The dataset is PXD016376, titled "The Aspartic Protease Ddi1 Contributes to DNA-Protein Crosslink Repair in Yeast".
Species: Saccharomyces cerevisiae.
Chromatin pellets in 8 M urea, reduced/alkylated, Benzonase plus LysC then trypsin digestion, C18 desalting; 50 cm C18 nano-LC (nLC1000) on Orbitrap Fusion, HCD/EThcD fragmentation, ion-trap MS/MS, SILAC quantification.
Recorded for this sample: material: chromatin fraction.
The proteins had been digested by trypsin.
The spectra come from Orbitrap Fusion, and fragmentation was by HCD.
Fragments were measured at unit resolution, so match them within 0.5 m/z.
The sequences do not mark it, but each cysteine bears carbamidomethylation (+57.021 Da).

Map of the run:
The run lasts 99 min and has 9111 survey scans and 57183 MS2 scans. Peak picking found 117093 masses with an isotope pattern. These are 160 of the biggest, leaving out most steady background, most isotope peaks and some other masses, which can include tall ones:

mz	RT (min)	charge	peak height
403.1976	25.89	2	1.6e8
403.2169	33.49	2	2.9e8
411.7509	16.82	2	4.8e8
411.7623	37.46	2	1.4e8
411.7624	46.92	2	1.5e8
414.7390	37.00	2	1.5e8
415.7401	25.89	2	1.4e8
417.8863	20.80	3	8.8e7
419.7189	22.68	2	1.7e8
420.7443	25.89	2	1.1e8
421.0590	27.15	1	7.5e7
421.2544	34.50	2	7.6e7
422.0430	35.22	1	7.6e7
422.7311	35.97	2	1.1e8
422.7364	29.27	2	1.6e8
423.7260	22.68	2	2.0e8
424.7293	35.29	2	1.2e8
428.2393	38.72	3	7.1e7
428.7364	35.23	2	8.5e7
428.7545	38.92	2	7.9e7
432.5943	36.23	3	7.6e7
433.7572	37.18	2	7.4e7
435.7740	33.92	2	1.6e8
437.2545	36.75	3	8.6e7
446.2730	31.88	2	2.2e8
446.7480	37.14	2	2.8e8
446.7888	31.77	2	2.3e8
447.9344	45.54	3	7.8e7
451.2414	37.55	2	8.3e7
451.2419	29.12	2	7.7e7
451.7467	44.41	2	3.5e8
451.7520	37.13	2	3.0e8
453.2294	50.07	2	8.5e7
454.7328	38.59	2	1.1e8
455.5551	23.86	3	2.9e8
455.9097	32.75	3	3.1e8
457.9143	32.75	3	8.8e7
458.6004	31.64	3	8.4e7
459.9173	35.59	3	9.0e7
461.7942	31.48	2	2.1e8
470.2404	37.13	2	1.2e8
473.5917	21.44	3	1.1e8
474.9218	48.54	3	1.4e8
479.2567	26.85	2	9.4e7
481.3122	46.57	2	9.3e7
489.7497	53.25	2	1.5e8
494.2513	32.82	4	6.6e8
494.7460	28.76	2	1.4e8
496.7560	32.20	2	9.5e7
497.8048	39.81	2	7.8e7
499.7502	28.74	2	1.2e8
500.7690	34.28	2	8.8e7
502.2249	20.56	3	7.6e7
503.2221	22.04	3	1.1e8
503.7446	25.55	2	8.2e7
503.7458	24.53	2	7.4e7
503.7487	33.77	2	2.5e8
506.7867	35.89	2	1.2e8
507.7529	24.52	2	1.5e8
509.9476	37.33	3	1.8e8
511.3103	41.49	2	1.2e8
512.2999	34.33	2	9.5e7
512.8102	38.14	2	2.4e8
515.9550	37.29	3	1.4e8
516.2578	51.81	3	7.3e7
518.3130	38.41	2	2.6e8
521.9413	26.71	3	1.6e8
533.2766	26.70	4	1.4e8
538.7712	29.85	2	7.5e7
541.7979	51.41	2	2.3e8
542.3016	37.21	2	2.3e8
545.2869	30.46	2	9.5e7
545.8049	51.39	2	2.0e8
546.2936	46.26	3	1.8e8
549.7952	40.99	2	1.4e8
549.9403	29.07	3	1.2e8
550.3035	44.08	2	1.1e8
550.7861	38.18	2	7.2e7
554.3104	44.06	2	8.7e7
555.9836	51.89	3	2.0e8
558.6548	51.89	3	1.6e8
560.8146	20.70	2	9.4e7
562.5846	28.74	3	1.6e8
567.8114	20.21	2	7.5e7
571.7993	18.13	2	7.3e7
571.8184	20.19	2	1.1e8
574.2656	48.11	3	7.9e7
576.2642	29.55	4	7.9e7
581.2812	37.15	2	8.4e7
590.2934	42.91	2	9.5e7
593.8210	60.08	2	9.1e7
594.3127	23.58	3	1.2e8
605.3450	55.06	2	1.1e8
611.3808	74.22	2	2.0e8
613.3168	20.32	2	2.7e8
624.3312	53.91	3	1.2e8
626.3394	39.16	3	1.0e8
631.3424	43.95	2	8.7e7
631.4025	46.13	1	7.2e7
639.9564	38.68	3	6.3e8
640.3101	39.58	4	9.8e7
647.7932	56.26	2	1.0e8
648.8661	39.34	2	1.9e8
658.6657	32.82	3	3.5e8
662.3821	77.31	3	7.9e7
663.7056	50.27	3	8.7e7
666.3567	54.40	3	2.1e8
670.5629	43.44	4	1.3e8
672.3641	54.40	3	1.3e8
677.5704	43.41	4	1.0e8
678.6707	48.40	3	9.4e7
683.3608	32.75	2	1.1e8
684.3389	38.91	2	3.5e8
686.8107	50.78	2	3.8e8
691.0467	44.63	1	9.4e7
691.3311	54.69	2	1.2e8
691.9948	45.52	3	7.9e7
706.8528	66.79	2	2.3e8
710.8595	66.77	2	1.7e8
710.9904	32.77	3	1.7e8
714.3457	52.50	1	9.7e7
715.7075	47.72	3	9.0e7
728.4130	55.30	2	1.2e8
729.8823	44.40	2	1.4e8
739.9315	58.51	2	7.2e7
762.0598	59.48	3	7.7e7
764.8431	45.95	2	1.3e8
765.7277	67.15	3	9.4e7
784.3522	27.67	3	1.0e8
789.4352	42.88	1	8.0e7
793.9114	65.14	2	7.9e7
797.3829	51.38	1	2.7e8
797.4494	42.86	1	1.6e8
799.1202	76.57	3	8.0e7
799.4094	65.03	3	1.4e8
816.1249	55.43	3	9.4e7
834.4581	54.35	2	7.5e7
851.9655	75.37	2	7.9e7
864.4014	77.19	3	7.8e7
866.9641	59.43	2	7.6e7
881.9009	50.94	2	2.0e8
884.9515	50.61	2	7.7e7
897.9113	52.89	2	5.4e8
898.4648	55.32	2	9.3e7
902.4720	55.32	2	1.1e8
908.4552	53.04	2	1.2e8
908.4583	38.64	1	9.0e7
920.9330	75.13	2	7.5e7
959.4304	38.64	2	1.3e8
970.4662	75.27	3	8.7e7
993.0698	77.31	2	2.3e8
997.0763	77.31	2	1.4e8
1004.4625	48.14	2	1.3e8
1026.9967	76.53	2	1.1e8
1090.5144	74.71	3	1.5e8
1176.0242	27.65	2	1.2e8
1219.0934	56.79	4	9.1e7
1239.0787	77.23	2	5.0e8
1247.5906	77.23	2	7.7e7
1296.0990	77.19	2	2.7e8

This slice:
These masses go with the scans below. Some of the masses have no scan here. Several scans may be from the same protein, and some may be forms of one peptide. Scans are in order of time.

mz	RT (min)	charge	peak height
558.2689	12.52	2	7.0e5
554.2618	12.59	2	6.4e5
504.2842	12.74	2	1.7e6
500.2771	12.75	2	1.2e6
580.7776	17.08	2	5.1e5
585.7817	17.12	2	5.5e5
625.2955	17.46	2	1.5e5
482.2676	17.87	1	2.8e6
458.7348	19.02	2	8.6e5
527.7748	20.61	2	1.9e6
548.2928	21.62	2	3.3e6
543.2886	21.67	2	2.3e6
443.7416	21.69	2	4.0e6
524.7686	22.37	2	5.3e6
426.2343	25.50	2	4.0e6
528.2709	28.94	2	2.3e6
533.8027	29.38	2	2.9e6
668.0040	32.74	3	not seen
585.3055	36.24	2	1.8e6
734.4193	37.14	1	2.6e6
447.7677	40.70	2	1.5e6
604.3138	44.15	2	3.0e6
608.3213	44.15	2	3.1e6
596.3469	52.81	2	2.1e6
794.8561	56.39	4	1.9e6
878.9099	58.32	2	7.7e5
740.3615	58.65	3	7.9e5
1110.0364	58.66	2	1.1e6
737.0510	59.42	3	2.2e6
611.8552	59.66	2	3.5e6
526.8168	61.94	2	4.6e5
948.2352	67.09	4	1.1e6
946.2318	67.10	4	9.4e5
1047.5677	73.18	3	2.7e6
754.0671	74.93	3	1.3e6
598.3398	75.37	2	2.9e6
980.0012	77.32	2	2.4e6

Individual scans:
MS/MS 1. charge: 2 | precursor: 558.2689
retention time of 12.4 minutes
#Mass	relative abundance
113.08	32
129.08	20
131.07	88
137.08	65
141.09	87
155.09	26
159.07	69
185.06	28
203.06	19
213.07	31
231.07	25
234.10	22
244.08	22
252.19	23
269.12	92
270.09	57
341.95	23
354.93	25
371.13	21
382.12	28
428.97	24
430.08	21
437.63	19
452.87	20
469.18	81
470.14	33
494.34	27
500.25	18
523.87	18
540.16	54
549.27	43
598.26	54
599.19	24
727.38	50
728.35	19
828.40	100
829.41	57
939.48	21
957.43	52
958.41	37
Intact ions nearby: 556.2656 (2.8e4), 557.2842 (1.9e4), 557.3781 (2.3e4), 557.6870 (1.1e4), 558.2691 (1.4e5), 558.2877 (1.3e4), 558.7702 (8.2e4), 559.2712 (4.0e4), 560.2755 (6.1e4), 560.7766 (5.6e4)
Top hit: GTETEESINK[+8.0142]
Confidence: 0.99
Next best: none in contention
Fragment ions: {"828.40": "y7", "269.12": "y2", "131.07": "a2", "141.09": "b2-H2O", "469.18": "y4", "159.07": "b2", "137.08": "y1-H2O", "829.41": "y7 13C", "598.26": "y5", "957.43": "y8", "727.38": "y6", "549.27": "precursor-H2O++", "958.41": "y8 13C", "470.14": "y4 13C", "382.12": "y3", "155.09": "y1", "599.19": "y5 13C", "252.19": "y2-NH3", "939.48": "y8-H2O", "371.13": "b4-H2O", "728.35": "y6 13C", "500.25": "b5-H2O"}

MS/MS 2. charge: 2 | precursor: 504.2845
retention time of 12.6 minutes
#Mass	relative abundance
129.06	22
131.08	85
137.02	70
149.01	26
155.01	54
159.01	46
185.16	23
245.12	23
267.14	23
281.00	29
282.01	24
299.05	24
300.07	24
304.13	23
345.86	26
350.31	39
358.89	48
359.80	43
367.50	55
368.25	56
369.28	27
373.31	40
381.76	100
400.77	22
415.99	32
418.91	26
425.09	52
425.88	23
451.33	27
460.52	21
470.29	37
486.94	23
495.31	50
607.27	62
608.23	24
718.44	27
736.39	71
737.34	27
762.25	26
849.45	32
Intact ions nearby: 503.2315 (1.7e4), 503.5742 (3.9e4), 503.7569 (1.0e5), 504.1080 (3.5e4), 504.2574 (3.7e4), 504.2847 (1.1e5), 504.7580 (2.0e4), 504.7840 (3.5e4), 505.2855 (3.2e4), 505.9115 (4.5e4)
Top hit: SAIEHTTLK[+8.0142]
Confidence: 0.99
Next best: none in contention
Fragment ions: {"131.08": "a2", "736.39": "y6", "137.02": "y1-H2O", "607.27": "y5", "155.01": "y1", "495.31": "precursor-H2O++", "159.01": "b2", "470.29": "y4", "849.45": "y7", "737.34": "y6 13C", "718.44": "y6-H2O", "608.23": "y5 13C", "304.13": "y5++"}

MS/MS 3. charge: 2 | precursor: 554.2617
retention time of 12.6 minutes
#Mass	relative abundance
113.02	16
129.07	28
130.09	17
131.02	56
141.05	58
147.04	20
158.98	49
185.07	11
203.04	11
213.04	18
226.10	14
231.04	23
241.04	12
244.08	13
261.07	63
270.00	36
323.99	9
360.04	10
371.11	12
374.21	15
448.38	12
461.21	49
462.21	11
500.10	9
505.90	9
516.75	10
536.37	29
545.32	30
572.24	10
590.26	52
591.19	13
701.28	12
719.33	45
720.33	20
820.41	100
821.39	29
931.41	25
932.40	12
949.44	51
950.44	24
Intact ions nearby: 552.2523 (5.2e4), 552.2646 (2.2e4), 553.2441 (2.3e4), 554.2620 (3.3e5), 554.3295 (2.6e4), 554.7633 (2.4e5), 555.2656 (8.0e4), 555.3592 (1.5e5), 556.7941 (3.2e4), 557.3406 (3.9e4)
Against scan 1, the neutral mass is about 8.01 Da lighter. Recurring here: scan 1's b2. Moved by the same mass: scan 1's y1 to 147.04, y2 to 261.07, y3 to 374.21, y4 to 461.21, y5 to 590.26.
Top hit: GTETEESINK
Confidence: 0.99
Next best: none in contention
Fragment ions: {"820.41": "y7", "261.07": "y2", "141.05": "b2-H2O", "131.02": "a2", "590.26": "y5", "949.44": "y8", "158.98": "b2", "461.21": "y4", "719.33": "y6", "270.00": "b3-H2O", "545.32": "precursor-H2O++", "821.39": "y7 13C", "129.07": "y1-H2O", "931.41": "y8-H2O", "950.44": "y8 13C", "720.33": "y6 13C", "147.04": "y1", "374.21": "y3", "591.19": "y5 13C", "244.08": "y2-NH3", "371.11": "b4-H2O", "701.28": "y6-H2O", "462.21": "y4 13C", "572.24": "y5-H2O", "360.04": "y6++", "500.10": "b5-H2O"}

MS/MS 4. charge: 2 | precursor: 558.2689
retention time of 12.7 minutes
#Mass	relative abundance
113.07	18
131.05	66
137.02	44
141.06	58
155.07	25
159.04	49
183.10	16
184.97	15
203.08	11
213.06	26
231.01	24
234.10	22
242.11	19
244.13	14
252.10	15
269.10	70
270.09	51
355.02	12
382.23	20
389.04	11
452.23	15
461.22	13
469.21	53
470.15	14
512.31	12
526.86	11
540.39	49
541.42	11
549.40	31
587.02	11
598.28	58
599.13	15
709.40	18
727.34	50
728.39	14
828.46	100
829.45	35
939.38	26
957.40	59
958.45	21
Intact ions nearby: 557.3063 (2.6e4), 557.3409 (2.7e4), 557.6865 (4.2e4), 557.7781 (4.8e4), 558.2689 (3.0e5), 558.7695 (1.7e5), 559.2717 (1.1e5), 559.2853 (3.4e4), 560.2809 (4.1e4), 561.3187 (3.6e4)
Same precursor as scan 1 and at about the same time. Shared peaks include that scan's y1, y2, y3, y4, y5, y6, y7 and y8.
Top hit: GTETEESINK[+8.0142]
Confidence: 0.99
Next best: none in contention
Fragment ions: {"828.46": "y7", "269.10": "y2", "131.05": "a2", "957.40": "y8", "141.06": "b2-H2O", "598.28": "y5", "469.21": "y4", "727.34": "y6", "159.04": "b2", "137.02": "y1-H2O", "829.45": "y7 13C", "549.40": "precursor-H2O++", "939.38": "y8-H2O", "155.07": "y1", "958.45": "y8 13C", "382.23": "y3", "709.40": "y6-H2O", "252.10": "y2-NH3", "452.23": "y4-NH3", "599.13": "y5 13C", "470.15": "y4 13C", "728.39": "y6 13C", "389.04": "b4"}

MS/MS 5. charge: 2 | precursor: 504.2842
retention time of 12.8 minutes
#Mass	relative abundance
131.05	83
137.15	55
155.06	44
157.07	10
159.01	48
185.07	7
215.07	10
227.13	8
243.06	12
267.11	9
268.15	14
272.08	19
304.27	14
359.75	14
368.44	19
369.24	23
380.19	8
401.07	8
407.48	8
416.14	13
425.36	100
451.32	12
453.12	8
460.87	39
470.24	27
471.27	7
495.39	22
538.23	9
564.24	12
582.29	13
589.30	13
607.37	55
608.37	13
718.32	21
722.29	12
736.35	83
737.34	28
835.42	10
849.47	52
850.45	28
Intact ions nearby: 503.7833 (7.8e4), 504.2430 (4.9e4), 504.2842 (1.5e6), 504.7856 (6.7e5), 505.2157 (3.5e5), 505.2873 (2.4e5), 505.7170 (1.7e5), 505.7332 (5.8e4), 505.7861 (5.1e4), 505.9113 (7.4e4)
The same precursor as scan 2 and at about the same time. The peaks in common include that scan's b2, y1, y4, y5, y5++, y6 and y7.
Top hit: SAIEHTTLK[+8.0142]
Confidence: 0.99
Next best: none in contention
Fragment ions: {"425.36": "y7++", "736.35": "y6", "131.05": "a2", "607.37": "y5", "137.15": "y1-H2O", "849.47": "y7", "159.01": "b2", "155.06": "y1", "460.87": "y8++", "737.34": "y6 13C", "850.45": "y7 13C", "470.24": "y4", "369.24": "y3", "495.39": "precursor-H2O++", "718.32": "y6-H2O", "272.08": "b3", "304.27": "y5++", "268.15": "y2", "359.75": "y6-H2O++", "589.30": "y5-H2O", "608.37": "y5 13C", "722.29": "b7-H2O", "835.42": "b8-H2O", "538.23": "b5", "401.07": "b4", "471.27": "y4 13C"}

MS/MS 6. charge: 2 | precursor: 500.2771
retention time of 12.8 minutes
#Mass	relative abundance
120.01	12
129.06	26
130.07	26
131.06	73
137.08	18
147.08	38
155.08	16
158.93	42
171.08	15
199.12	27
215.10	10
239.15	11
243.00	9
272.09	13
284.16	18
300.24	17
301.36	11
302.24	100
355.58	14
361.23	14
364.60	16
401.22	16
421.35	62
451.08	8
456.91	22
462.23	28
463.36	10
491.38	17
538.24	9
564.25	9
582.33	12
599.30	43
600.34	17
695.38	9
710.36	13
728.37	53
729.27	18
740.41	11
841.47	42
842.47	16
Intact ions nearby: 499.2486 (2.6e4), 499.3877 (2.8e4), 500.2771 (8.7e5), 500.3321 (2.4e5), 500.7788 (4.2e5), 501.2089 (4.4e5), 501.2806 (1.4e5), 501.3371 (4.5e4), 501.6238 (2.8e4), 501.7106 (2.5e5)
Compared with scan 5, this peptide measures about 8.01 Da lighter. The peaks in common include that scan's b2, b3, b4 and b5. Shifted by that mass, divided by the ion's charge: that scan's y1 to 147.08, y3 to 361.23, y4 to 462.23, y5 to 599.30, y5++ to 300.24.
Top hit: SAIEHTTLK
Confidence: 0.99
Next best: none in contention
Fragment ions: {"131.06": "a2", "421.35": "y7++", "728.37": "y6", "599.30": "y5", "158.93": "b2", "841.47": "y7", "147.08": "y1", "462.23": "y4", "129.06": "y1-H2O", "456.91": "y8++", "729.27": "y6 13C", "491.38": "precursor-H2O++", "300.24": "y5++", "600.34": "y5 13C", "842.47": "y7 13C", "364.60": "y6++", "401.22": "b4", "361.23": "y3", "710.36": "y6-H2O", "272.09": "b3", "582.33": "y5-NH3", "740.41": "b7", "463.36": "y4 13C", "538.24": "b5"}

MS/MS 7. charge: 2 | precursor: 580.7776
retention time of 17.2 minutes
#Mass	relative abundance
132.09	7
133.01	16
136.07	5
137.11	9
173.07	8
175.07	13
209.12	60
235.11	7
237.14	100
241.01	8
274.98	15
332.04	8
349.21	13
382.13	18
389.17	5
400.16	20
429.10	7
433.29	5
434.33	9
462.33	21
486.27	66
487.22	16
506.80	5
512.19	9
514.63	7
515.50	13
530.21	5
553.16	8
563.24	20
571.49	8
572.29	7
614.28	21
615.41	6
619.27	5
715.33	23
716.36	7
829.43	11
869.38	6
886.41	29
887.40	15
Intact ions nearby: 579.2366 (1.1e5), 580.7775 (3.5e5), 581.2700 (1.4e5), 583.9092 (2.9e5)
Top hit: GGCGNTQPTIR
Confidence: 0.99
Next best: none in contention
Fragment ions: {"486.27": "y4", "886.41": "y8", "715.33": "y6", "614.28": "y5", "487.22": "y4 13C", "887.40": "y8 13C", "274.98": "b3", "175.07": "y1", "349.21": "y6-H2O++", "829.43": "y7", "332.04": "b4", "716.36": "y6 13C", "429.10": "b5-NH3", "869.38": "y8-NH3", "615.41": "y5 13C", "530.21": "b6-NH3", "389.17": "y3"}

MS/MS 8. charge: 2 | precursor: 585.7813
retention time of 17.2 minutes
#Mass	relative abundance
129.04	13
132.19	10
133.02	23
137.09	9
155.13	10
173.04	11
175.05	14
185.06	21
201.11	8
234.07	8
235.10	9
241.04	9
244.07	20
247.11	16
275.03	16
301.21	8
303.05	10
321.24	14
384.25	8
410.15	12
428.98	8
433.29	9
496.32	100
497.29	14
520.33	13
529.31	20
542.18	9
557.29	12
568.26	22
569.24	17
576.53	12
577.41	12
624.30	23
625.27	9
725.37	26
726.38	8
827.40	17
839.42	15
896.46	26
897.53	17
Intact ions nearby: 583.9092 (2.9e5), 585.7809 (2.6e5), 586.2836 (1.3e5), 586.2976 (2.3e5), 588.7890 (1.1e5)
Relative to scan 7, this peptide measures about 10.01 Da heavier. The peaks in common include that scan's b3. Moved by the same mass: scan 7's y1 to 185.06, y4 to 496.32, y5 to 624.30, y6 to 725.37, y7 to 839.42.
Top hit: GGCGNTQPTIR[+10.0083]
Confidence: 0.99
Next best: none in contention
Fragment ions: {"496.32": "y4", "896.46": "y8", "725.37": "y6", "624.30": "y5", "185.06": "y1", "897.53": "y8 13C", "247.11": "a3", "275.03": "b3", "839.42": "y7", "497.29": "y4 13C", "557.29": "y10++", "625.27": "y5 13C", "726.38": "y6 13C"}

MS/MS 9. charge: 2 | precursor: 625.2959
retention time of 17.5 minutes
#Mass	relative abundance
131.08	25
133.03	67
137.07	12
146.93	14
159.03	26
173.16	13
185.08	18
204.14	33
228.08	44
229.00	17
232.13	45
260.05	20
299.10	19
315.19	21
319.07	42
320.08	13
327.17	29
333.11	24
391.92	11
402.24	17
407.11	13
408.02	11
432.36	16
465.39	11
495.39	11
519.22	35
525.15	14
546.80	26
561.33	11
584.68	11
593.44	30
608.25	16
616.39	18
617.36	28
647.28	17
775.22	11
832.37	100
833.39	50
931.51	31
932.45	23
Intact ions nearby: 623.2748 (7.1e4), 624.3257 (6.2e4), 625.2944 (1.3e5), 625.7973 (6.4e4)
Top hit: SACVGQQSVEGK
Confidence: 0.99
Next best: none in contention
Fragment ions: {"832.37": "y8", "833.39": "y8 13C", "319.07": "b3", "519.22": "y5", "204.14": "y2", "931.51": "y9", "159.03": "b2", "131.08": "a2", "333.11": "y3", "932.45": "y9 13C", "315.19": "y3-H2O or y6-H2O++", "616.39": "precursor-H2O++", "647.28": "y6", "146.93": "y1", "775.22": "y7"}

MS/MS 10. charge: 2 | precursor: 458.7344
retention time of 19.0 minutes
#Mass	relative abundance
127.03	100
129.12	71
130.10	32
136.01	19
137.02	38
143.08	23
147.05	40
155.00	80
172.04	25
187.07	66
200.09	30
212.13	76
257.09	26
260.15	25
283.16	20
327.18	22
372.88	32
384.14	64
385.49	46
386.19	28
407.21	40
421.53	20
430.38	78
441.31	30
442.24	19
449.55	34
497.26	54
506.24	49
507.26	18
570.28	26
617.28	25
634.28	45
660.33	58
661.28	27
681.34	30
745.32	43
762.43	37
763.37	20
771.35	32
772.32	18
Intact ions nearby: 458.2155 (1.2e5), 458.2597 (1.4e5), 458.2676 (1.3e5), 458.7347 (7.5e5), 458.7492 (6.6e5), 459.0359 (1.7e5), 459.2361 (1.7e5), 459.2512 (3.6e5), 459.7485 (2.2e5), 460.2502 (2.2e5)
Top hit: GAQYLGDGK[+8.0142]
Confidence: 0.99
Next best: none in contention
Fragment ions: {"155.00": "y1", "430.38": "y8++", "212.13": "y2", "129.12": "b2", "384.14": "y4", "660.33": "y6", "497.26": "y5", "137.02": "y1-H2O", "762.43": "b8", "449.55": "precursor-H2O++", "661.28": "y6 13C", "257.09": "b3", "327.18": "y3", "763.37": "b8 13C", "136.01": "imm(Y)"}

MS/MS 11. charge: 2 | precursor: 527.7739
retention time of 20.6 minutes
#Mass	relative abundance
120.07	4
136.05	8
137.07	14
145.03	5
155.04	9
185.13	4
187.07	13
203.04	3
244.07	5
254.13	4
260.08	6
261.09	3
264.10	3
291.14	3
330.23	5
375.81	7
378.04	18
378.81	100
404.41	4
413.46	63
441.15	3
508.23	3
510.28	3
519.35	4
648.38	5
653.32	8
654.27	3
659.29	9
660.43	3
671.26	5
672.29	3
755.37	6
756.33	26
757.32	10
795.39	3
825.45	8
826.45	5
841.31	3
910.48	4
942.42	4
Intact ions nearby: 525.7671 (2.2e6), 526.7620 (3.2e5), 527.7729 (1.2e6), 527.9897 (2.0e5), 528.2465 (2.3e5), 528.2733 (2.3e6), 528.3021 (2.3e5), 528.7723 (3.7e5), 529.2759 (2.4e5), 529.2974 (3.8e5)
Top hit: SGDFDEIK[+8.0142]K[+8.0142]
Confidence: 0.80
Next best: none in contention
Fragment ions: {"137.07": "y1-H2O", "155.04": "y1", "260.08": "b3", "145.03": "b2", "648.38": "y5", "120.07": "imm(F)", "404.41": "y3", "910.48": "y7", "795.39": "y6", "291.14": "y2"}

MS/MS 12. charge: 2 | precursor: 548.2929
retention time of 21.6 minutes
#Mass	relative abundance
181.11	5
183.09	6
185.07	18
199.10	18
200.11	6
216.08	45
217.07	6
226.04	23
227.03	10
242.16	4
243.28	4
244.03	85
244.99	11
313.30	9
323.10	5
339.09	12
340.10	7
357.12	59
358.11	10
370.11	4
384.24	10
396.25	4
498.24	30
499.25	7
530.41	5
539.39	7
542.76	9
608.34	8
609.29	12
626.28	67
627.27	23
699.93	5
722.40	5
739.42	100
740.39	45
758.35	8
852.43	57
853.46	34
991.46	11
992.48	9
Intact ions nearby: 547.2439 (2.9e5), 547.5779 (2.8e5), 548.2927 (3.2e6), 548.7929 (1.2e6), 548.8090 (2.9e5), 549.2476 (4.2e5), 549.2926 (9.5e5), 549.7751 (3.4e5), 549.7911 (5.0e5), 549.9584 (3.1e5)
Top hit: NEIIQNAQR[+10.0083]
Confidence: 0.99
Next best: none in contention
Fragment ions: {"739.42": "y6", "244.03": "b2", "626.28": "y5", "357.12": "b3", "852.43": "y7", "216.08": "a2", "740.39": "y6 13C", "853.46": "y7 13C", "498.24": "y4", "226.04": "b2-H2O", "627.27": "y5 13C", "185.07": "y1", "609.29": "y5-NH3", "339.09": "b3-H2O", "358.11": "b3 13C", "384.24": "y3", "499.25": "y4 13C", "539.39": "precursor-H2O++", "722.40": "y6-NH3", "370.11": "y6++"}

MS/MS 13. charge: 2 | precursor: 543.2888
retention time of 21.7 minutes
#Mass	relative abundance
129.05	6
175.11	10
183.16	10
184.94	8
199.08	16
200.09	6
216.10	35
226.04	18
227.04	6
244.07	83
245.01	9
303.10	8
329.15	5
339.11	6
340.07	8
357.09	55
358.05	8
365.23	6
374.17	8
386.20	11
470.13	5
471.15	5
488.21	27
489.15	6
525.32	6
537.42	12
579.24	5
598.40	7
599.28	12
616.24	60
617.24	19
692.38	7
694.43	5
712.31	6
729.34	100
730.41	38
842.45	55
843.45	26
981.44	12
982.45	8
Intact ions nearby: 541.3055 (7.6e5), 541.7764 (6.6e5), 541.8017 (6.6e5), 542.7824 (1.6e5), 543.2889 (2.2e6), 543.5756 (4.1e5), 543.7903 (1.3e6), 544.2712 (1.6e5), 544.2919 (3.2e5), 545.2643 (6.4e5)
Relative to scan 12, this peptide measures about 10.01 Da lighter. Recurring here: that scan's b2 and b3. Shifted by that mass: that scan's y1 to 175.11, y3 to 374.17, y4 to 488.21, y5 to 616.24, y6 to 729.34.
Top hit: NEIIQNAQR
Confidence: 0.99
Next best: none in contention
Fragment ions: {"729.34": "y6", "244.07": "b2", "616.24": "y5", "357.09": "b3", "842.45": "y7", "730.41": "y6 13C", "216.10": "a2", "488.21": "y4", "843.45": "y7 13C", "617.24": "y5 13C", "226.04": "b2-H2O", "599.28": "y5-NH3", "175.11": "y1", "374.17": "y3", "358.05": "b3 13C", "340.07": "b3-NH3", "303.10": "y2", "339.11": "b3-H2O", "489.15": "y4 13C", "365.23": "y6++", "694.43": "b6-H2O", "471.15": "y4-NH3", "470.13": "b4", "329.15": "a3"}

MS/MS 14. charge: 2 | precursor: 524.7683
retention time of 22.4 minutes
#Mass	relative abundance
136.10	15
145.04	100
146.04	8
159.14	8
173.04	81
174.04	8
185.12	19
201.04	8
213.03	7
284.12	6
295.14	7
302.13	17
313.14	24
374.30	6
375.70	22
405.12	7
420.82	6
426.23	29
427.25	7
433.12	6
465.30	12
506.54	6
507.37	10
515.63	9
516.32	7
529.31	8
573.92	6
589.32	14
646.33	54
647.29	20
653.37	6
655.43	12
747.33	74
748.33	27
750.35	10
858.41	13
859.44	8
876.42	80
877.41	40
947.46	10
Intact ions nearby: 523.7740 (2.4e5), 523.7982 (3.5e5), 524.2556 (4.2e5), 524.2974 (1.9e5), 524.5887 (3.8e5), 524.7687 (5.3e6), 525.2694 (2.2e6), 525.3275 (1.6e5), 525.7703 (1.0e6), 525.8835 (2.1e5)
Top hit: TAETGYIQR[+10.0083]
Confidence: 0.99
Next best: none in contention
Fragment ions: {"145.04": "a2", "173.04": "b2", "876.42": "y7", "747.33": "y6", "646.33": "y5", "877.41": "y7 13C", "426.23": "y3", "748.33": "y6 13C", "313.14": "y2", "647.29": "y5 13C", "185.12": "y1", "302.13": "b3", "136.10": "imm(Y)", "589.32": "y4", "858.41": "y7-H2O", "465.30": "y8-H2O++", "947.46": "y8", "515.63": "precursor-H2O++", "427.25": "y3 13C", "284.12": "b3-H2O", "374.30": "y6++"}

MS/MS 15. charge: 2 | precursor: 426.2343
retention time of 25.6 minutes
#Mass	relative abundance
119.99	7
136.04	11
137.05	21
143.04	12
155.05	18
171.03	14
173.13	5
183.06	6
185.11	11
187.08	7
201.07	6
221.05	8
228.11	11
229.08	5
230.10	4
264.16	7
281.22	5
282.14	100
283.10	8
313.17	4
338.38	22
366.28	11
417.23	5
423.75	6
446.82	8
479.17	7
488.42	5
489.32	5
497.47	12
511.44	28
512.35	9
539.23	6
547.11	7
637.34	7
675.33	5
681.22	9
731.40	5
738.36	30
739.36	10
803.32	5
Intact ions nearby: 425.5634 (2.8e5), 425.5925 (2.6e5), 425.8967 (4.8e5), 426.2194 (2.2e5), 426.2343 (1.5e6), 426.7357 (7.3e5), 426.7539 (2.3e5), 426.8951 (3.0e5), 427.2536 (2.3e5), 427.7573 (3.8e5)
Top hit: IGGLNDPR[+10.0083]
Confidence: 0.99
Next best: none in contention
Fragment ions: {"282.14": "y2", "738.36": "y7", "171.03": "b2", "143.04": "a2", "185.11": "y1", "228.11": "b3", "739.36": "y7 13C", "681.22": "y6", "264.16": "y2-H2O", "417.23": "precursor-H2O++"}

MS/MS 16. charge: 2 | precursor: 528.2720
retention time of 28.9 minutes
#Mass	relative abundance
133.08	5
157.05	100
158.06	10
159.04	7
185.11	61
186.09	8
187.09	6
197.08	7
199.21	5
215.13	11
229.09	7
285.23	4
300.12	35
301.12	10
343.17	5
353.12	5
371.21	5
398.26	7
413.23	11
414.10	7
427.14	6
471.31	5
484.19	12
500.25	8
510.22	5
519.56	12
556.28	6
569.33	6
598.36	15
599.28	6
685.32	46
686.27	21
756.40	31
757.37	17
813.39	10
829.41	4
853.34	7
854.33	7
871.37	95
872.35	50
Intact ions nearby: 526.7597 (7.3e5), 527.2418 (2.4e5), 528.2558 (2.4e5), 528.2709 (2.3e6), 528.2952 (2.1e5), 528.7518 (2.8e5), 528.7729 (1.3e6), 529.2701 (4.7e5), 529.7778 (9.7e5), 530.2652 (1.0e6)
Top hit: ALDASNAIDR[+10.0083]
Confidence: 0.99
Next best: none in contention
Fragment ions: {"157.05": "a2", "871.37": "y8", "185.11": "y1 or b2", "872.35": "y8 13C", "685.32": "y6", "300.12": "y2 or b3", "756.40": "y7", "686.27": "y6 13C", "757.37": "y7 13C", "598.36": "y5", "519.56": "precursor-H2O++", "484.19": "y4", "413.23": "y3", "599.28": "y5 13C", "353.12": "b4-H2O", "371.21": "b4"}

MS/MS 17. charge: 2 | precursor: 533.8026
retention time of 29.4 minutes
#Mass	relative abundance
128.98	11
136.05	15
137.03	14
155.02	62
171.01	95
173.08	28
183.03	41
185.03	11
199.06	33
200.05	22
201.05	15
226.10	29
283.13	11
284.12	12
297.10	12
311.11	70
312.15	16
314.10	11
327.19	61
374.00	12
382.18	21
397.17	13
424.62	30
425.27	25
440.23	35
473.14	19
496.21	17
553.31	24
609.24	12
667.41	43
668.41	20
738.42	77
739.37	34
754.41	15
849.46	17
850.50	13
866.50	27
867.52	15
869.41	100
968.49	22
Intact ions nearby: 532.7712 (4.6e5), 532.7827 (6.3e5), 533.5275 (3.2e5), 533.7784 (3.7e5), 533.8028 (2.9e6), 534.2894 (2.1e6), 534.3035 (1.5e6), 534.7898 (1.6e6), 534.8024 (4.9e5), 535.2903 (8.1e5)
Top hit: EAQANLLTAK[+8.0142]
Confidence: 0.99
Next best: none in contention
Fragment ions: {"738.42": "y7", "311.11": "b3-H2O", "155.02": "y1", "327.19": "y3", "667.41": "y6", "183.03": "b2-H2O", "440.23": "y4", "739.37": "y7 13C", "226.10": "y2", "173.08": "a2", "866.50": "y8", "553.31": "y5", "382.18": "b4-H2O", "668.41": "y6 13C", "496.21": "b5-H2O", "849.46": "y8-NH3", "867.52": "y8 13C", "201.05": "b2", "609.24": "b6-H2O"}

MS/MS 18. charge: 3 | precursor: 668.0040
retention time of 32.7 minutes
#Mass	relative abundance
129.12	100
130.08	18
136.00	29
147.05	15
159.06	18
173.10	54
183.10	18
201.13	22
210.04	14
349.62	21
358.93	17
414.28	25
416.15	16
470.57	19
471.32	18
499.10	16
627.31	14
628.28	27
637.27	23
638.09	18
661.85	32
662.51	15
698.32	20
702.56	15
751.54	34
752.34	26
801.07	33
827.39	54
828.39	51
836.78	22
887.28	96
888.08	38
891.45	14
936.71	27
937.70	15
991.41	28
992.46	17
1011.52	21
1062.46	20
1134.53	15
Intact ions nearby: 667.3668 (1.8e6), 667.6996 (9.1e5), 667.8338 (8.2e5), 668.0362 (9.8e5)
Top hit: RLSAAQAELAYAETGAHDK
Confidence: 0.99
Next best: none in contention
Fragment ions: {"129.12": "a1 or y1-H2O", "827.39": "b8", "828.39": "y8", "661.85": "precursor-H2O+++", "136.00": "imm(Y)", "991.41": "y9", "628.28": "y6", "414.28": "b8++", "1011.52": "b10", "349.62": "b7++", "698.32": "b7", "1062.46": "y10", "470.57": "b9++", "992.46": "y9 13C", "147.05": "y1", "627.31": "b6"}

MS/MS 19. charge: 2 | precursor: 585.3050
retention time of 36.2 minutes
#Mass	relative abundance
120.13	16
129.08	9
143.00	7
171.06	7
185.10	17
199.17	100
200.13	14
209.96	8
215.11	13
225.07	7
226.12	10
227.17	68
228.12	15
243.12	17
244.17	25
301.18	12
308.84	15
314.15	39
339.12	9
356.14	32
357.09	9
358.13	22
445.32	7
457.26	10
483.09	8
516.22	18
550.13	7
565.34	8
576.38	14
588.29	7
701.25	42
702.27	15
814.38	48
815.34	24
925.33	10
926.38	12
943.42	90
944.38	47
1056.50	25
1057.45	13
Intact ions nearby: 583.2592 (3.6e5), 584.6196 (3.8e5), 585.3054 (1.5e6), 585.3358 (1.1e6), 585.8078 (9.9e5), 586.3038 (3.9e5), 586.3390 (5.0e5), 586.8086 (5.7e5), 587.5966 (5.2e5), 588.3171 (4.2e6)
Top hit: ILELNASDER[+10.0083]
Confidence: 0.99
Next best: none in contention
Fragment ions: {"199.17": "a2", "943.42": "y8", "227.17": "b2", "814.38": "y7", "944.38": "y8 13C", "701.25": "y6", "314.15": "y2", "356.14": "b3", "1056.50": "y9", "815.34": "y7 13C", "516.22": "y4", "185.10": "y1", "702.27": "y6 13C", "576.38": "precursor-H2O++", "1057.45": "y9 13C", "926.38": "y8-NH3", "925.33": "y8-H2O", "357.09": "b3 13C", "565.34": "b5-H2O"}

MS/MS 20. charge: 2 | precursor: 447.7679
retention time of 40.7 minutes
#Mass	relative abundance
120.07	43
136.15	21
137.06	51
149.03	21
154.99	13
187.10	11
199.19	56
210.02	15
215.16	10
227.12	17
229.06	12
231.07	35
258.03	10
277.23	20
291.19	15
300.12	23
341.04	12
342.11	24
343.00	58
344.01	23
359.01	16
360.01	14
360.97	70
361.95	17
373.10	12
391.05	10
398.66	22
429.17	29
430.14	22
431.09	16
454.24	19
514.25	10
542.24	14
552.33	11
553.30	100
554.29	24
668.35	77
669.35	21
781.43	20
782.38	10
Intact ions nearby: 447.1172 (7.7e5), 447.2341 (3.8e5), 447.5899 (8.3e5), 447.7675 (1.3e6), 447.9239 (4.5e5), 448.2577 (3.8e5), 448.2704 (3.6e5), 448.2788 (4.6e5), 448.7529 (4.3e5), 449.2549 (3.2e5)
Top hit: IIDPLASR[+10.0083]
Confidence: 0.99
Next best: none in contention
Fragment ions: {"553.30": "y5", "668.35": "y6", "343.00": "y3", "199.19": "a2", "554.29": "y5 13C", "342.11": "b3", "669.35": "y6 13C", "781.43": "y7", "277.23": "y5++", "227.12": "b2", "552.33": "b5", "782.38": "y7 13C"}

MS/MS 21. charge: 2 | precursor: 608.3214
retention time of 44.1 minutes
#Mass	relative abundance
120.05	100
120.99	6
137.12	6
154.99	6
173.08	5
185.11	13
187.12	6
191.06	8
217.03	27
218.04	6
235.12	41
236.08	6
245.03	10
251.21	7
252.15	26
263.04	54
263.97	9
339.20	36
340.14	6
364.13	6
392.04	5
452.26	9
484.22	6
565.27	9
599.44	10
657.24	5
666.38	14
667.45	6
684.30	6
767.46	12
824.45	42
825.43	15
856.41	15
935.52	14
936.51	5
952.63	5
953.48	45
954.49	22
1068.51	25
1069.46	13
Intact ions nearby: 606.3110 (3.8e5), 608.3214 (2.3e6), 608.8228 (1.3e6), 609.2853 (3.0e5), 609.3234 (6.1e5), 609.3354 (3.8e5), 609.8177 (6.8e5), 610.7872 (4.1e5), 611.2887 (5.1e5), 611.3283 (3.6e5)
Top hit: FDEGTTLLSPK[+8.0142]
Confidence: 0.99
Next best: none in contention
Fragment ions: {"263.04": "b2", "953.48": "y9", "824.45": "y8", "235.12": "a2", "339.20": "y3", "252.15": "y2", "1068.51": "y10", "954.49": "y9 13C", "825.43": "y8 13C", "935.52": "y9-H2O", "666.38": "y6", "1069.46": "y10 13C", "767.46": "y7", "599.44": "precursor-H2O++", "245.03": "b2-H2O", "452.26": "y4", "565.27": "y5", "137.12": "y1-H2O", "667.45": "y6 13C", "364.13": "a3", "154.99": "y1", "392.04": "b3"}

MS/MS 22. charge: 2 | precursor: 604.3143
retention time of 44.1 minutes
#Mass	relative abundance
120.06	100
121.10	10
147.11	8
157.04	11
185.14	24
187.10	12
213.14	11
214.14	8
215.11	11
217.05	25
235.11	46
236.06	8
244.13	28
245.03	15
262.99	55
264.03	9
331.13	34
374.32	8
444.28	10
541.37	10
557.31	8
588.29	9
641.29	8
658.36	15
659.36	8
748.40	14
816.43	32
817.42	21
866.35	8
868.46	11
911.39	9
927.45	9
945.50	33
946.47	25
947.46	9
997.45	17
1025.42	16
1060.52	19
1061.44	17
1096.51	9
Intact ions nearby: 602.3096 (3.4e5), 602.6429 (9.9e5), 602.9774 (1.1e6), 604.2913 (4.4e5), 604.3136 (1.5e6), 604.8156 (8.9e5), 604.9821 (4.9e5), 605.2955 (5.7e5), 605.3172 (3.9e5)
Against scan 21, the neutral mass is about 8.01 Da lighter. Recurring here: that scan's b2. Shifted by that mass: scan 21's y1 to 147.11, y2 to 244.13, y3 to 331.13, y4 to 444.28, y5 to 557.31.
Top hit: FDEGTTLLSPK
Confidence: 0.99
Next best: none in contention
Fragment ions: {"262.99": "b2", "235.11": "a2", "331.13": "y3", "945.50": "y9", "816.43": "y8", "244.13": "y2", "946.47": "y9 13C", "817.42": "y8 13C", "1060.52": "y10", "658.36": "y6", "444.28": "y4", "927.45": "y9-H2O", "147.11": "y1", "557.31": "y5", "659.36": "y6 13C"}

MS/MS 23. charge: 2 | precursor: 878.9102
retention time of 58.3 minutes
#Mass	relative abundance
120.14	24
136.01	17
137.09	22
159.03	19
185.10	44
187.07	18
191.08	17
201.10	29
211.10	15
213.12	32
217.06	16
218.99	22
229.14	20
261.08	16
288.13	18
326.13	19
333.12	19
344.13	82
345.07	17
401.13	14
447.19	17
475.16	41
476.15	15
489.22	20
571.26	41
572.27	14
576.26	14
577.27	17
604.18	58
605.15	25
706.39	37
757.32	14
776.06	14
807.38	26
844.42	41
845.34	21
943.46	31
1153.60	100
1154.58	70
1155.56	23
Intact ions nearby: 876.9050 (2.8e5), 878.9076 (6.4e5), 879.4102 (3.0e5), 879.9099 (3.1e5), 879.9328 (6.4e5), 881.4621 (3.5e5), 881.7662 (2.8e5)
Top hit: DPMMEPIVSADGLSER[+10.0083]
Confidence: 0.99
Next best: none in contention
Fragment ions: {"1153.60": "y11", "344.13": "b3", "1154.58": "y11 13C", "604.18": "b5", "185.10": "y1 or a2", "844.42": "y8", "475.16": "b4", "571.26": "y5", "213.12": "b2", "943.46": "y9", "605.15": "b5 13C", "845.34": "y8 13C", "326.13": "b3-H2O", "577.27": "y11++", "447.19": "a4", "476.15": "b4 13C", "757.32": "y7", "572.27": "y5 13C", "401.13": "y3", "576.26": "a5"}

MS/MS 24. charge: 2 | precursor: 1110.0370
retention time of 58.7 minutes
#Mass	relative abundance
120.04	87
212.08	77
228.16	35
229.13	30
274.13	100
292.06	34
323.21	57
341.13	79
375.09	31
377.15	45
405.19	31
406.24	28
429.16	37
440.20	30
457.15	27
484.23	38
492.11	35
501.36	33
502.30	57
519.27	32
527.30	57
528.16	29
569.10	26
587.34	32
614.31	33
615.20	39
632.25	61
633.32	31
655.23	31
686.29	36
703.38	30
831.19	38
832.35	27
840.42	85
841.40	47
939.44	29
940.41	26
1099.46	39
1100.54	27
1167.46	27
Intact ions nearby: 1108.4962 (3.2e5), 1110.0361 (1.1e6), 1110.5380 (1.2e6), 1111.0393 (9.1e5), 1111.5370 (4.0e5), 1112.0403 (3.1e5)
Top hit: GSFINIAQMSACVGQQSVEGK[+8.0142]
Confidence: 0.99
Next best: none in contention
Fragment ions: {"274.13": "b3-H2O", "120.04": "imm(F)", "840.42": "y8", "341.13": "y3", "212.08": "y2", "632.25": "b6", "527.30": "y5", "841.40": "y8 13C", "377.15": "a4", "1099.46": "y10", "686.29": "b7-NH3", "292.06": "b3", "614.31": "b6-H2O", "519.27": "b5", "633.32": "b6 13C", "655.23": "y6", "405.19": "b4", "703.38": "b7", "440.20": "y4", "939.44": "y9", "1100.54": "y10 13C"}

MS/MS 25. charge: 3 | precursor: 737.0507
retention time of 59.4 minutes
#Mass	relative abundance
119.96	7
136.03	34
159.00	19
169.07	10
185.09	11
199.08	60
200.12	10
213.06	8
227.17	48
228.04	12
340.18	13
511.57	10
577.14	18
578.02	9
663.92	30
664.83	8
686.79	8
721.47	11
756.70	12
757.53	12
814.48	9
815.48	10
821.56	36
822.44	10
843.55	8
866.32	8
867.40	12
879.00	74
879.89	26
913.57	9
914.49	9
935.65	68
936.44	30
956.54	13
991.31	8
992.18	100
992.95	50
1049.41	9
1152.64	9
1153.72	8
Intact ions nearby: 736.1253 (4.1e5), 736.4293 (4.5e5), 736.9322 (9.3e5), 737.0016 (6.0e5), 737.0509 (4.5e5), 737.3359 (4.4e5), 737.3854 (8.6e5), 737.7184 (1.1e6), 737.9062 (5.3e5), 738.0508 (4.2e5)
Top hit: IIILDEADSMTADAQSALR[+10.0083]R[+10.0083]
Confidence: 0.90
Next best: none in contention
Fragment ions: {"992.18": "y18++", "879.00": "y16++", "935.65": "y17++", "199.08": "a2", "227.17": "b2", "821.56": "y15++ or y7", "936.44": "y8", "663.92": "y12++", "340.18": "b3", "756.70": "y14++", "721.47": "y13++ or b14-H2O++", "185.09": "y1", "686.79": "b13-NH3++"}

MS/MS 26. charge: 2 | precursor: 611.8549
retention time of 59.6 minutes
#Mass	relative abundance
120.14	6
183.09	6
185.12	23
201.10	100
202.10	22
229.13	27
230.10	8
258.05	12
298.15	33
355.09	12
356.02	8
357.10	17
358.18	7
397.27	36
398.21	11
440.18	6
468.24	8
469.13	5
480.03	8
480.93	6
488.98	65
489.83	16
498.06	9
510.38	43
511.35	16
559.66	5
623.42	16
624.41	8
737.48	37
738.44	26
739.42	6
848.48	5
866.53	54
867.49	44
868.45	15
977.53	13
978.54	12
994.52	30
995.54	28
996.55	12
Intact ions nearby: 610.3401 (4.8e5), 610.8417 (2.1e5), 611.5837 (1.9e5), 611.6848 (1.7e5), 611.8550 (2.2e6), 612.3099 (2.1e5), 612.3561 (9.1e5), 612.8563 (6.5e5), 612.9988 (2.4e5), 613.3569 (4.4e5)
Top hit: DLQENLLVLR[+10.0083]
Confidence: 0.99
Next best: none in contention
Fragment ions: {"201.10": "a2", "488.98": "y8-H2O++", "866.53": "y7", "510.38": "y4", "737.48": "y6", "397.27": "y3", "298.15": "y2", "994.52": "y8", "229.13": "b2", "185.12": "y1", "357.10": "b3", "623.42": "y5", "511.35": "y4 13C", "977.53": "y8-NH3", "398.21": "y3 13C", "498.06": "y8++", "468.24": "b4-H2O", "624.41": "y5 13C", "848.48": "y7-H2O"}

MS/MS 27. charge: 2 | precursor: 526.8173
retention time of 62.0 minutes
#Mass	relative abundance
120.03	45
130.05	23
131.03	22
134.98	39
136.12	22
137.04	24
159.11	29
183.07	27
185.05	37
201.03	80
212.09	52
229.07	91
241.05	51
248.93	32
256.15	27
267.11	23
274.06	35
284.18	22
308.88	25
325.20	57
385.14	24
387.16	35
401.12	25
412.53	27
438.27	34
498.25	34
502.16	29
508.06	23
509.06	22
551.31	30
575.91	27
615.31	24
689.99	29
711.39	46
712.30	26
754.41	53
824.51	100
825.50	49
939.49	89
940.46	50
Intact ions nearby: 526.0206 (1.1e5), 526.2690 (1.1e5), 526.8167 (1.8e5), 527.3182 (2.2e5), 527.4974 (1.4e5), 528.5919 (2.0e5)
Top hit: IDLCLILGK[+8.0142]
Confidence: 0.99
Next best: none in contention
Fragment ions: {"824.51": "y7", "229.07": "b2", "939.49": "y8", "201.03": "a2", "325.20": "y3", "212.09": "y2", "940.46": "y8 13C", "825.50": "y7 13C", "711.39": "y6", "438.27": "y4", "551.31": "y5", "502.16": "b4", "712.30": "y6 13C", "137.04": "y1-H2O", "615.31": "b5"}

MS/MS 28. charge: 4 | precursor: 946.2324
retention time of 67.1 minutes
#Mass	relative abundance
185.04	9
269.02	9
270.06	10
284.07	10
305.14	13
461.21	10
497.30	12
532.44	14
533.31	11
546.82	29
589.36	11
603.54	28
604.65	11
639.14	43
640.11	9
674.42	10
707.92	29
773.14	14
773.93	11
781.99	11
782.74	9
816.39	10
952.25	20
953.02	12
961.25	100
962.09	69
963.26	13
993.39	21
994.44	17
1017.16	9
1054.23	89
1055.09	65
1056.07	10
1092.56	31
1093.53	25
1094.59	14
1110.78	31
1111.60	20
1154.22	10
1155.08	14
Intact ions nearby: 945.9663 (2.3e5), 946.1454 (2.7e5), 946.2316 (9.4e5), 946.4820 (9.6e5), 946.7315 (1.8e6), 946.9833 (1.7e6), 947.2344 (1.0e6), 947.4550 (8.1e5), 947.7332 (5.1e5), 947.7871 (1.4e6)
Top hit: SVVHPGEMVGVLAAQSIGEPATQMTLNTFHFAGVASK
Confidence: 0.90
Next best: none in contention
Fragment ions: {"961.25": "y18++", "1054.23": "y20++", "639.14": "b13++", "1110.78": "y21++", "1092.56": "b11", "546.82": "b11++", "603.54": "b12++", "1093.53": "b11 13C", "993.39": "b10", "994.44": "b10 13C", "532.44": "y6", "305.14": "y3", "497.30": "b10++", "781.99": "b16++", "674.42": "b14++", "461.21": "y5", "1154.22": "y22++", "816.39": "y8"}

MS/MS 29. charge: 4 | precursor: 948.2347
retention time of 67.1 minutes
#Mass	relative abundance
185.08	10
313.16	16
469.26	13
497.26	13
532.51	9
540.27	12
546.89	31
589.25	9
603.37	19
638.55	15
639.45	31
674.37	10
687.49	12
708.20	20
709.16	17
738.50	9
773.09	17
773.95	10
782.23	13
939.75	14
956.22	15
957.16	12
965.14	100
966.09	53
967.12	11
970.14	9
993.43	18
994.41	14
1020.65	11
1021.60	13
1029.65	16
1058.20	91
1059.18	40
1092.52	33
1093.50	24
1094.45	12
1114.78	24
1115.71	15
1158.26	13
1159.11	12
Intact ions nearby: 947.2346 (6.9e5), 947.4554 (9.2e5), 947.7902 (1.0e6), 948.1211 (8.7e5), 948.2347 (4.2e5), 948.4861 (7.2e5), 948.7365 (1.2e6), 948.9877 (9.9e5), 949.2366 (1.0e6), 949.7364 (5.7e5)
Compared with scan 28, the neutral mass is about 8.01 Da heavier. Recurring here: scan 28's b10, b10++, b11, b11++, b12++, b14++ and b16++. Moved by the same mass, divided by the ion's charge: scan 28's y3 to 313.16, y5 to 469.26, y6 to 540.27, y18++ to 965.14, y20++ to 1058.20.
Top hit: SVVHPGEMVGVLAAQSIGEPATQMTLNTFHFAGVASK[+8.0142]
Confidence: 0.90
Next best: none in contention
Fragment ions: {"965.14": "y18++", "1058.20": "y20++", "1092.52": "b11", "546.89": "b11++", "1114.78": "y21++", "1093.50": "b11 13C", "603.37": "b12++", "993.43": "b10", "313.16": "y3", "1029.65": "y19++", "994.41": "b10 13C", "469.26": "y5", "497.26": "b10++", "782.23": "b16++", "1158.26": "y22++", "540.27": "y6", "687.49": "y7", "1020.65": "y19-H2O++", "674.37": "b14++", "738.50": "b15++"}

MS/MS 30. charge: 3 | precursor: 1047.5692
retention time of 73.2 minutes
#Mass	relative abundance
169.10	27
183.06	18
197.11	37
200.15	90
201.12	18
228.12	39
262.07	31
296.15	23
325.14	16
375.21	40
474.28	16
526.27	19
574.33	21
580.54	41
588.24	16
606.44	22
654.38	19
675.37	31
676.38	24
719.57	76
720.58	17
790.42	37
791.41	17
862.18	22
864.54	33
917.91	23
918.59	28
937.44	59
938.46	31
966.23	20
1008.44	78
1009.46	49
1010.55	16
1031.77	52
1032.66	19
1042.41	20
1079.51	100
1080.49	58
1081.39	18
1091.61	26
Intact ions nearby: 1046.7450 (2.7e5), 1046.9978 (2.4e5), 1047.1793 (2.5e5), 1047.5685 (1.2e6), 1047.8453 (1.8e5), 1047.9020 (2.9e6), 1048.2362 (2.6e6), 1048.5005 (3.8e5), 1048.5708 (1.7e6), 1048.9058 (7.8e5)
Top hit: NLPVTVEKPIPVVYDLGNLAAFDSNVLDK
Confidence: 0.90
Next best: none in contention
Fragment ions: {"1079.51": "y10", "200.15": "a2", "1008.44": "y9", "937.44": "y8", "1080.49": "y10 13C", "1031.77": "b19++", "1009.46": "y9 13C", "375.21": "y3", "228.12": "b2", "790.42": "y7", "938.46": "y8 13C", "675.37": "y6", "262.07": "y2", "1091.61": "b10", "917.91": "b17++", "606.44": "b6-H2O", "791.41": "y7 13C", "325.14": "b3", "588.24": "y5", "474.28": "y4"}

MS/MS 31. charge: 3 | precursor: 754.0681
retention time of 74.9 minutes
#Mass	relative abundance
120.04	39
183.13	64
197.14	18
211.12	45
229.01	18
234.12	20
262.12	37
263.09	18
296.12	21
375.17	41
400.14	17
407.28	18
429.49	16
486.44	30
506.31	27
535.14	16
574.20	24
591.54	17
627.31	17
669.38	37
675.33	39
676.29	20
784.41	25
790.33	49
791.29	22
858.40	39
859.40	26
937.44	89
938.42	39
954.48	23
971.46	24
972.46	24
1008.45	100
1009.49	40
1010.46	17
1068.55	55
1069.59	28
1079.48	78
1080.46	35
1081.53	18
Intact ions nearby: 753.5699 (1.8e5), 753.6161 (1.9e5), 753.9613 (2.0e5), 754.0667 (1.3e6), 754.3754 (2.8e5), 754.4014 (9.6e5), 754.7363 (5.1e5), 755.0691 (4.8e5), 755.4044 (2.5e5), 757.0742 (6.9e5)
Compared with scan 30, this peptide measures about 880.50 Da lighter. Shared peaks include scan 30's y2, y3, y6, y7, y8, y9 and y10. Moved by the same mass, divided by the ion's charge: scan 30's b10 to 211.12 (b2 here), b19++ to 591.54 (b11++ here).
Top hit: PIPVVYDLGNLAAFDSNVLDK
Confidence: 0.99
Next best: none in contention
Fragment ions: {"1008.45": "y9", "937.44": "y8", "1079.48": "y10", "183.13": "a2", "1068.55": "b10", "790.33": "y7", "211.12": "b2", "375.17": "y3", "1009.49": "y9 13C", "938.42": "y8 13C", "120.04": "imm(F)", "675.33": "y6", "669.38": "b6", "262.12": "y2", "1080.46": "y10 13C", "1069.59": "b10 13C", "506.31": "b5", "784.41": "b7", "954.48": "b9", "791.29": "y7 13C", "676.29": "y6 13C", "407.28": "b4", "591.54": "b11++", "627.31": "b12++", "535.14": "b10++"}

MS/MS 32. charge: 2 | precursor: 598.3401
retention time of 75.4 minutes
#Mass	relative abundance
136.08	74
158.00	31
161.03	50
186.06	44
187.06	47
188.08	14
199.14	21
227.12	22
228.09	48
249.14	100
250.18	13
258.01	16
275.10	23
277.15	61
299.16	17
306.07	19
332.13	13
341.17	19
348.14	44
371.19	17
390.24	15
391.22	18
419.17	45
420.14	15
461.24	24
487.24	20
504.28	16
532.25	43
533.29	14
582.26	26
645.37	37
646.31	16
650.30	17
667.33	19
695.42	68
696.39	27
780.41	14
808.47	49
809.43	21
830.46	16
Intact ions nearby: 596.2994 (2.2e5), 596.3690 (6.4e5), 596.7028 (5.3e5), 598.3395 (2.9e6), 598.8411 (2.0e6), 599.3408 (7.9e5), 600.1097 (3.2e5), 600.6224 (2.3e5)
Top hit: YLAAYLLLNAA
Confidence: 0.99
Next best: none in contention
Fragment ions: {"249.14": "a2", "695.42": "b6", "277.15": "b2", "161.03": "y2", "808.47": "b7", "419.17": "b4", "348.14": "b3", "696.39": "b6 13C", "582.26": "b5", "275.10": "y3", "809.43": "b7 13C", "667.33": "a6", "391.22": "a4", "371.19": "y4-NH3", "258.01": "y3-NH3", "830.46": "y8-H2O", "420.14": "b4 13C", "780.41": "a7"}

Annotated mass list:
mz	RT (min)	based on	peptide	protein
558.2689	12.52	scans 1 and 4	GTETEESINK[+8.0142]	GUK1
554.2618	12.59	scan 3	GTETEESINK	GUK1
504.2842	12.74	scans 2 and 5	SAIEHTTLK[+8.0142]	RPO21
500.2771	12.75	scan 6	SAIEHTTLK	RPO21
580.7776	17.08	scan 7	GGCGNTQPTIR	RPO21
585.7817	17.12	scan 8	GGCGNTQPTIR[+10.0083]	RPO21
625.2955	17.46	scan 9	SACVGQQSVEGK	RPO21
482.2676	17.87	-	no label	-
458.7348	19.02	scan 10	GAQYLGDGK[+8.0142]	RFC2
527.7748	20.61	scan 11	SGDFDEIK[+8.0142]K[+8.0142] (uncertain)	RFC2, if the peptide is right
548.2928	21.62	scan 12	NEIIQNAQR[+10.0083]	RPO21
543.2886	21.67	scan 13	NEIIQNAQR	RPO21
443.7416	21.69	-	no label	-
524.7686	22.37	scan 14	TAETGYIQR[+10.0083]	RPO21
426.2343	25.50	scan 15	IGGLNDPR[+10.0083]	RPO21
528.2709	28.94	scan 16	ALDASNAIDR[+10.0083]	RFC2
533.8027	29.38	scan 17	EAQANLLTAK[+8.0142]	RPO21
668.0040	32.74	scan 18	RLSAAQAELAYAETGAHDK	GUK1
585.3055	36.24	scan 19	ILELNASDER[+10.0083]	RFC2
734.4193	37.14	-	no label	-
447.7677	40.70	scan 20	IIDPLASR[+10.0083]	RFC2
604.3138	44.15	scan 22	FDEGTTLLSPK	RPO21
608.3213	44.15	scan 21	FDEGTTLLSPK[+8.0142]	RPO21
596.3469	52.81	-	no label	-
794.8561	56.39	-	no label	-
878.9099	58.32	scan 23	DPMMEPIVSADGLSER[+10.0083]	CDC36
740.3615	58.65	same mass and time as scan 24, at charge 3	GSFINIAQMSACVGQQSVEGK[+8.0142]	RPO21
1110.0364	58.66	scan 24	GSFINIAQMSACVGQQSVEGK[+8.0142]	RPO21
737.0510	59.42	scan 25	IIILDEADSMTADAQSALR[+10.0083]R[+10.0083]	RFC2
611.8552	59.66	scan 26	DLQENLLVLR[+10.0083]	RPO21
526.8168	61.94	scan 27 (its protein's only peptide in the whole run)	IDLCLILGK[+8.0142]	SEC72 (rests on one peptide)
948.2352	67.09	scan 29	SVVHPGEMVGVLAAQSIGEPATQMTLNTFHFAGVASK[+8.0142]	RPO21
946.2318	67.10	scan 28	SVVHPGEMVGVLAAQSIGEPATQMTLNTFHFAGVASK	RPO21
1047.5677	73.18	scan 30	NLPVTVEKPIPVVYDLGNLAAFDSNVLDK	RRS1
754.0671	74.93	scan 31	PIPVVYDLGNLAAFDSNVLDK	RRS1
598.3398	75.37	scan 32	YLAAYLLLNAA	RPP2A
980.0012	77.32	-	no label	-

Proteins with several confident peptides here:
- Scans 1, 3, 4 and 18: 2 peptides of Guanylate kinase (GUK1, P15454). These scans cover residues 137-165 of its 187 residues.
- Scans 2, 5, 6, 7, 8, 9, 12, 13, 14, 15, 17, 21, 22, 24, 26, 28 and 29: 11 peptides of DNA-directed RNA polymerase II subunit RPB1 (RPO21, P04050). These scans cover residues 50-57, 165-175, 591-601, 696-705, 753-773, 831-839, 992-1001, 1004-1012, 1056-1092 and 1136-1144 of its 1733 residues.
- Scans 10, 16, 19, 20 and 25: 5 peptides of Replication factor C subunit 2 (RFC2, P40348). These scans cover residues 92-101, 136-155, 176-183, 191-200 and 241-249 of its 353 residues. Scan 11 may belong here too.
- Scans 30 and 31: 2 peptides of Regulator of ribosome biosynthesis (RRS1, Q08746). These scans cover residues 8-36 of its 203 residues.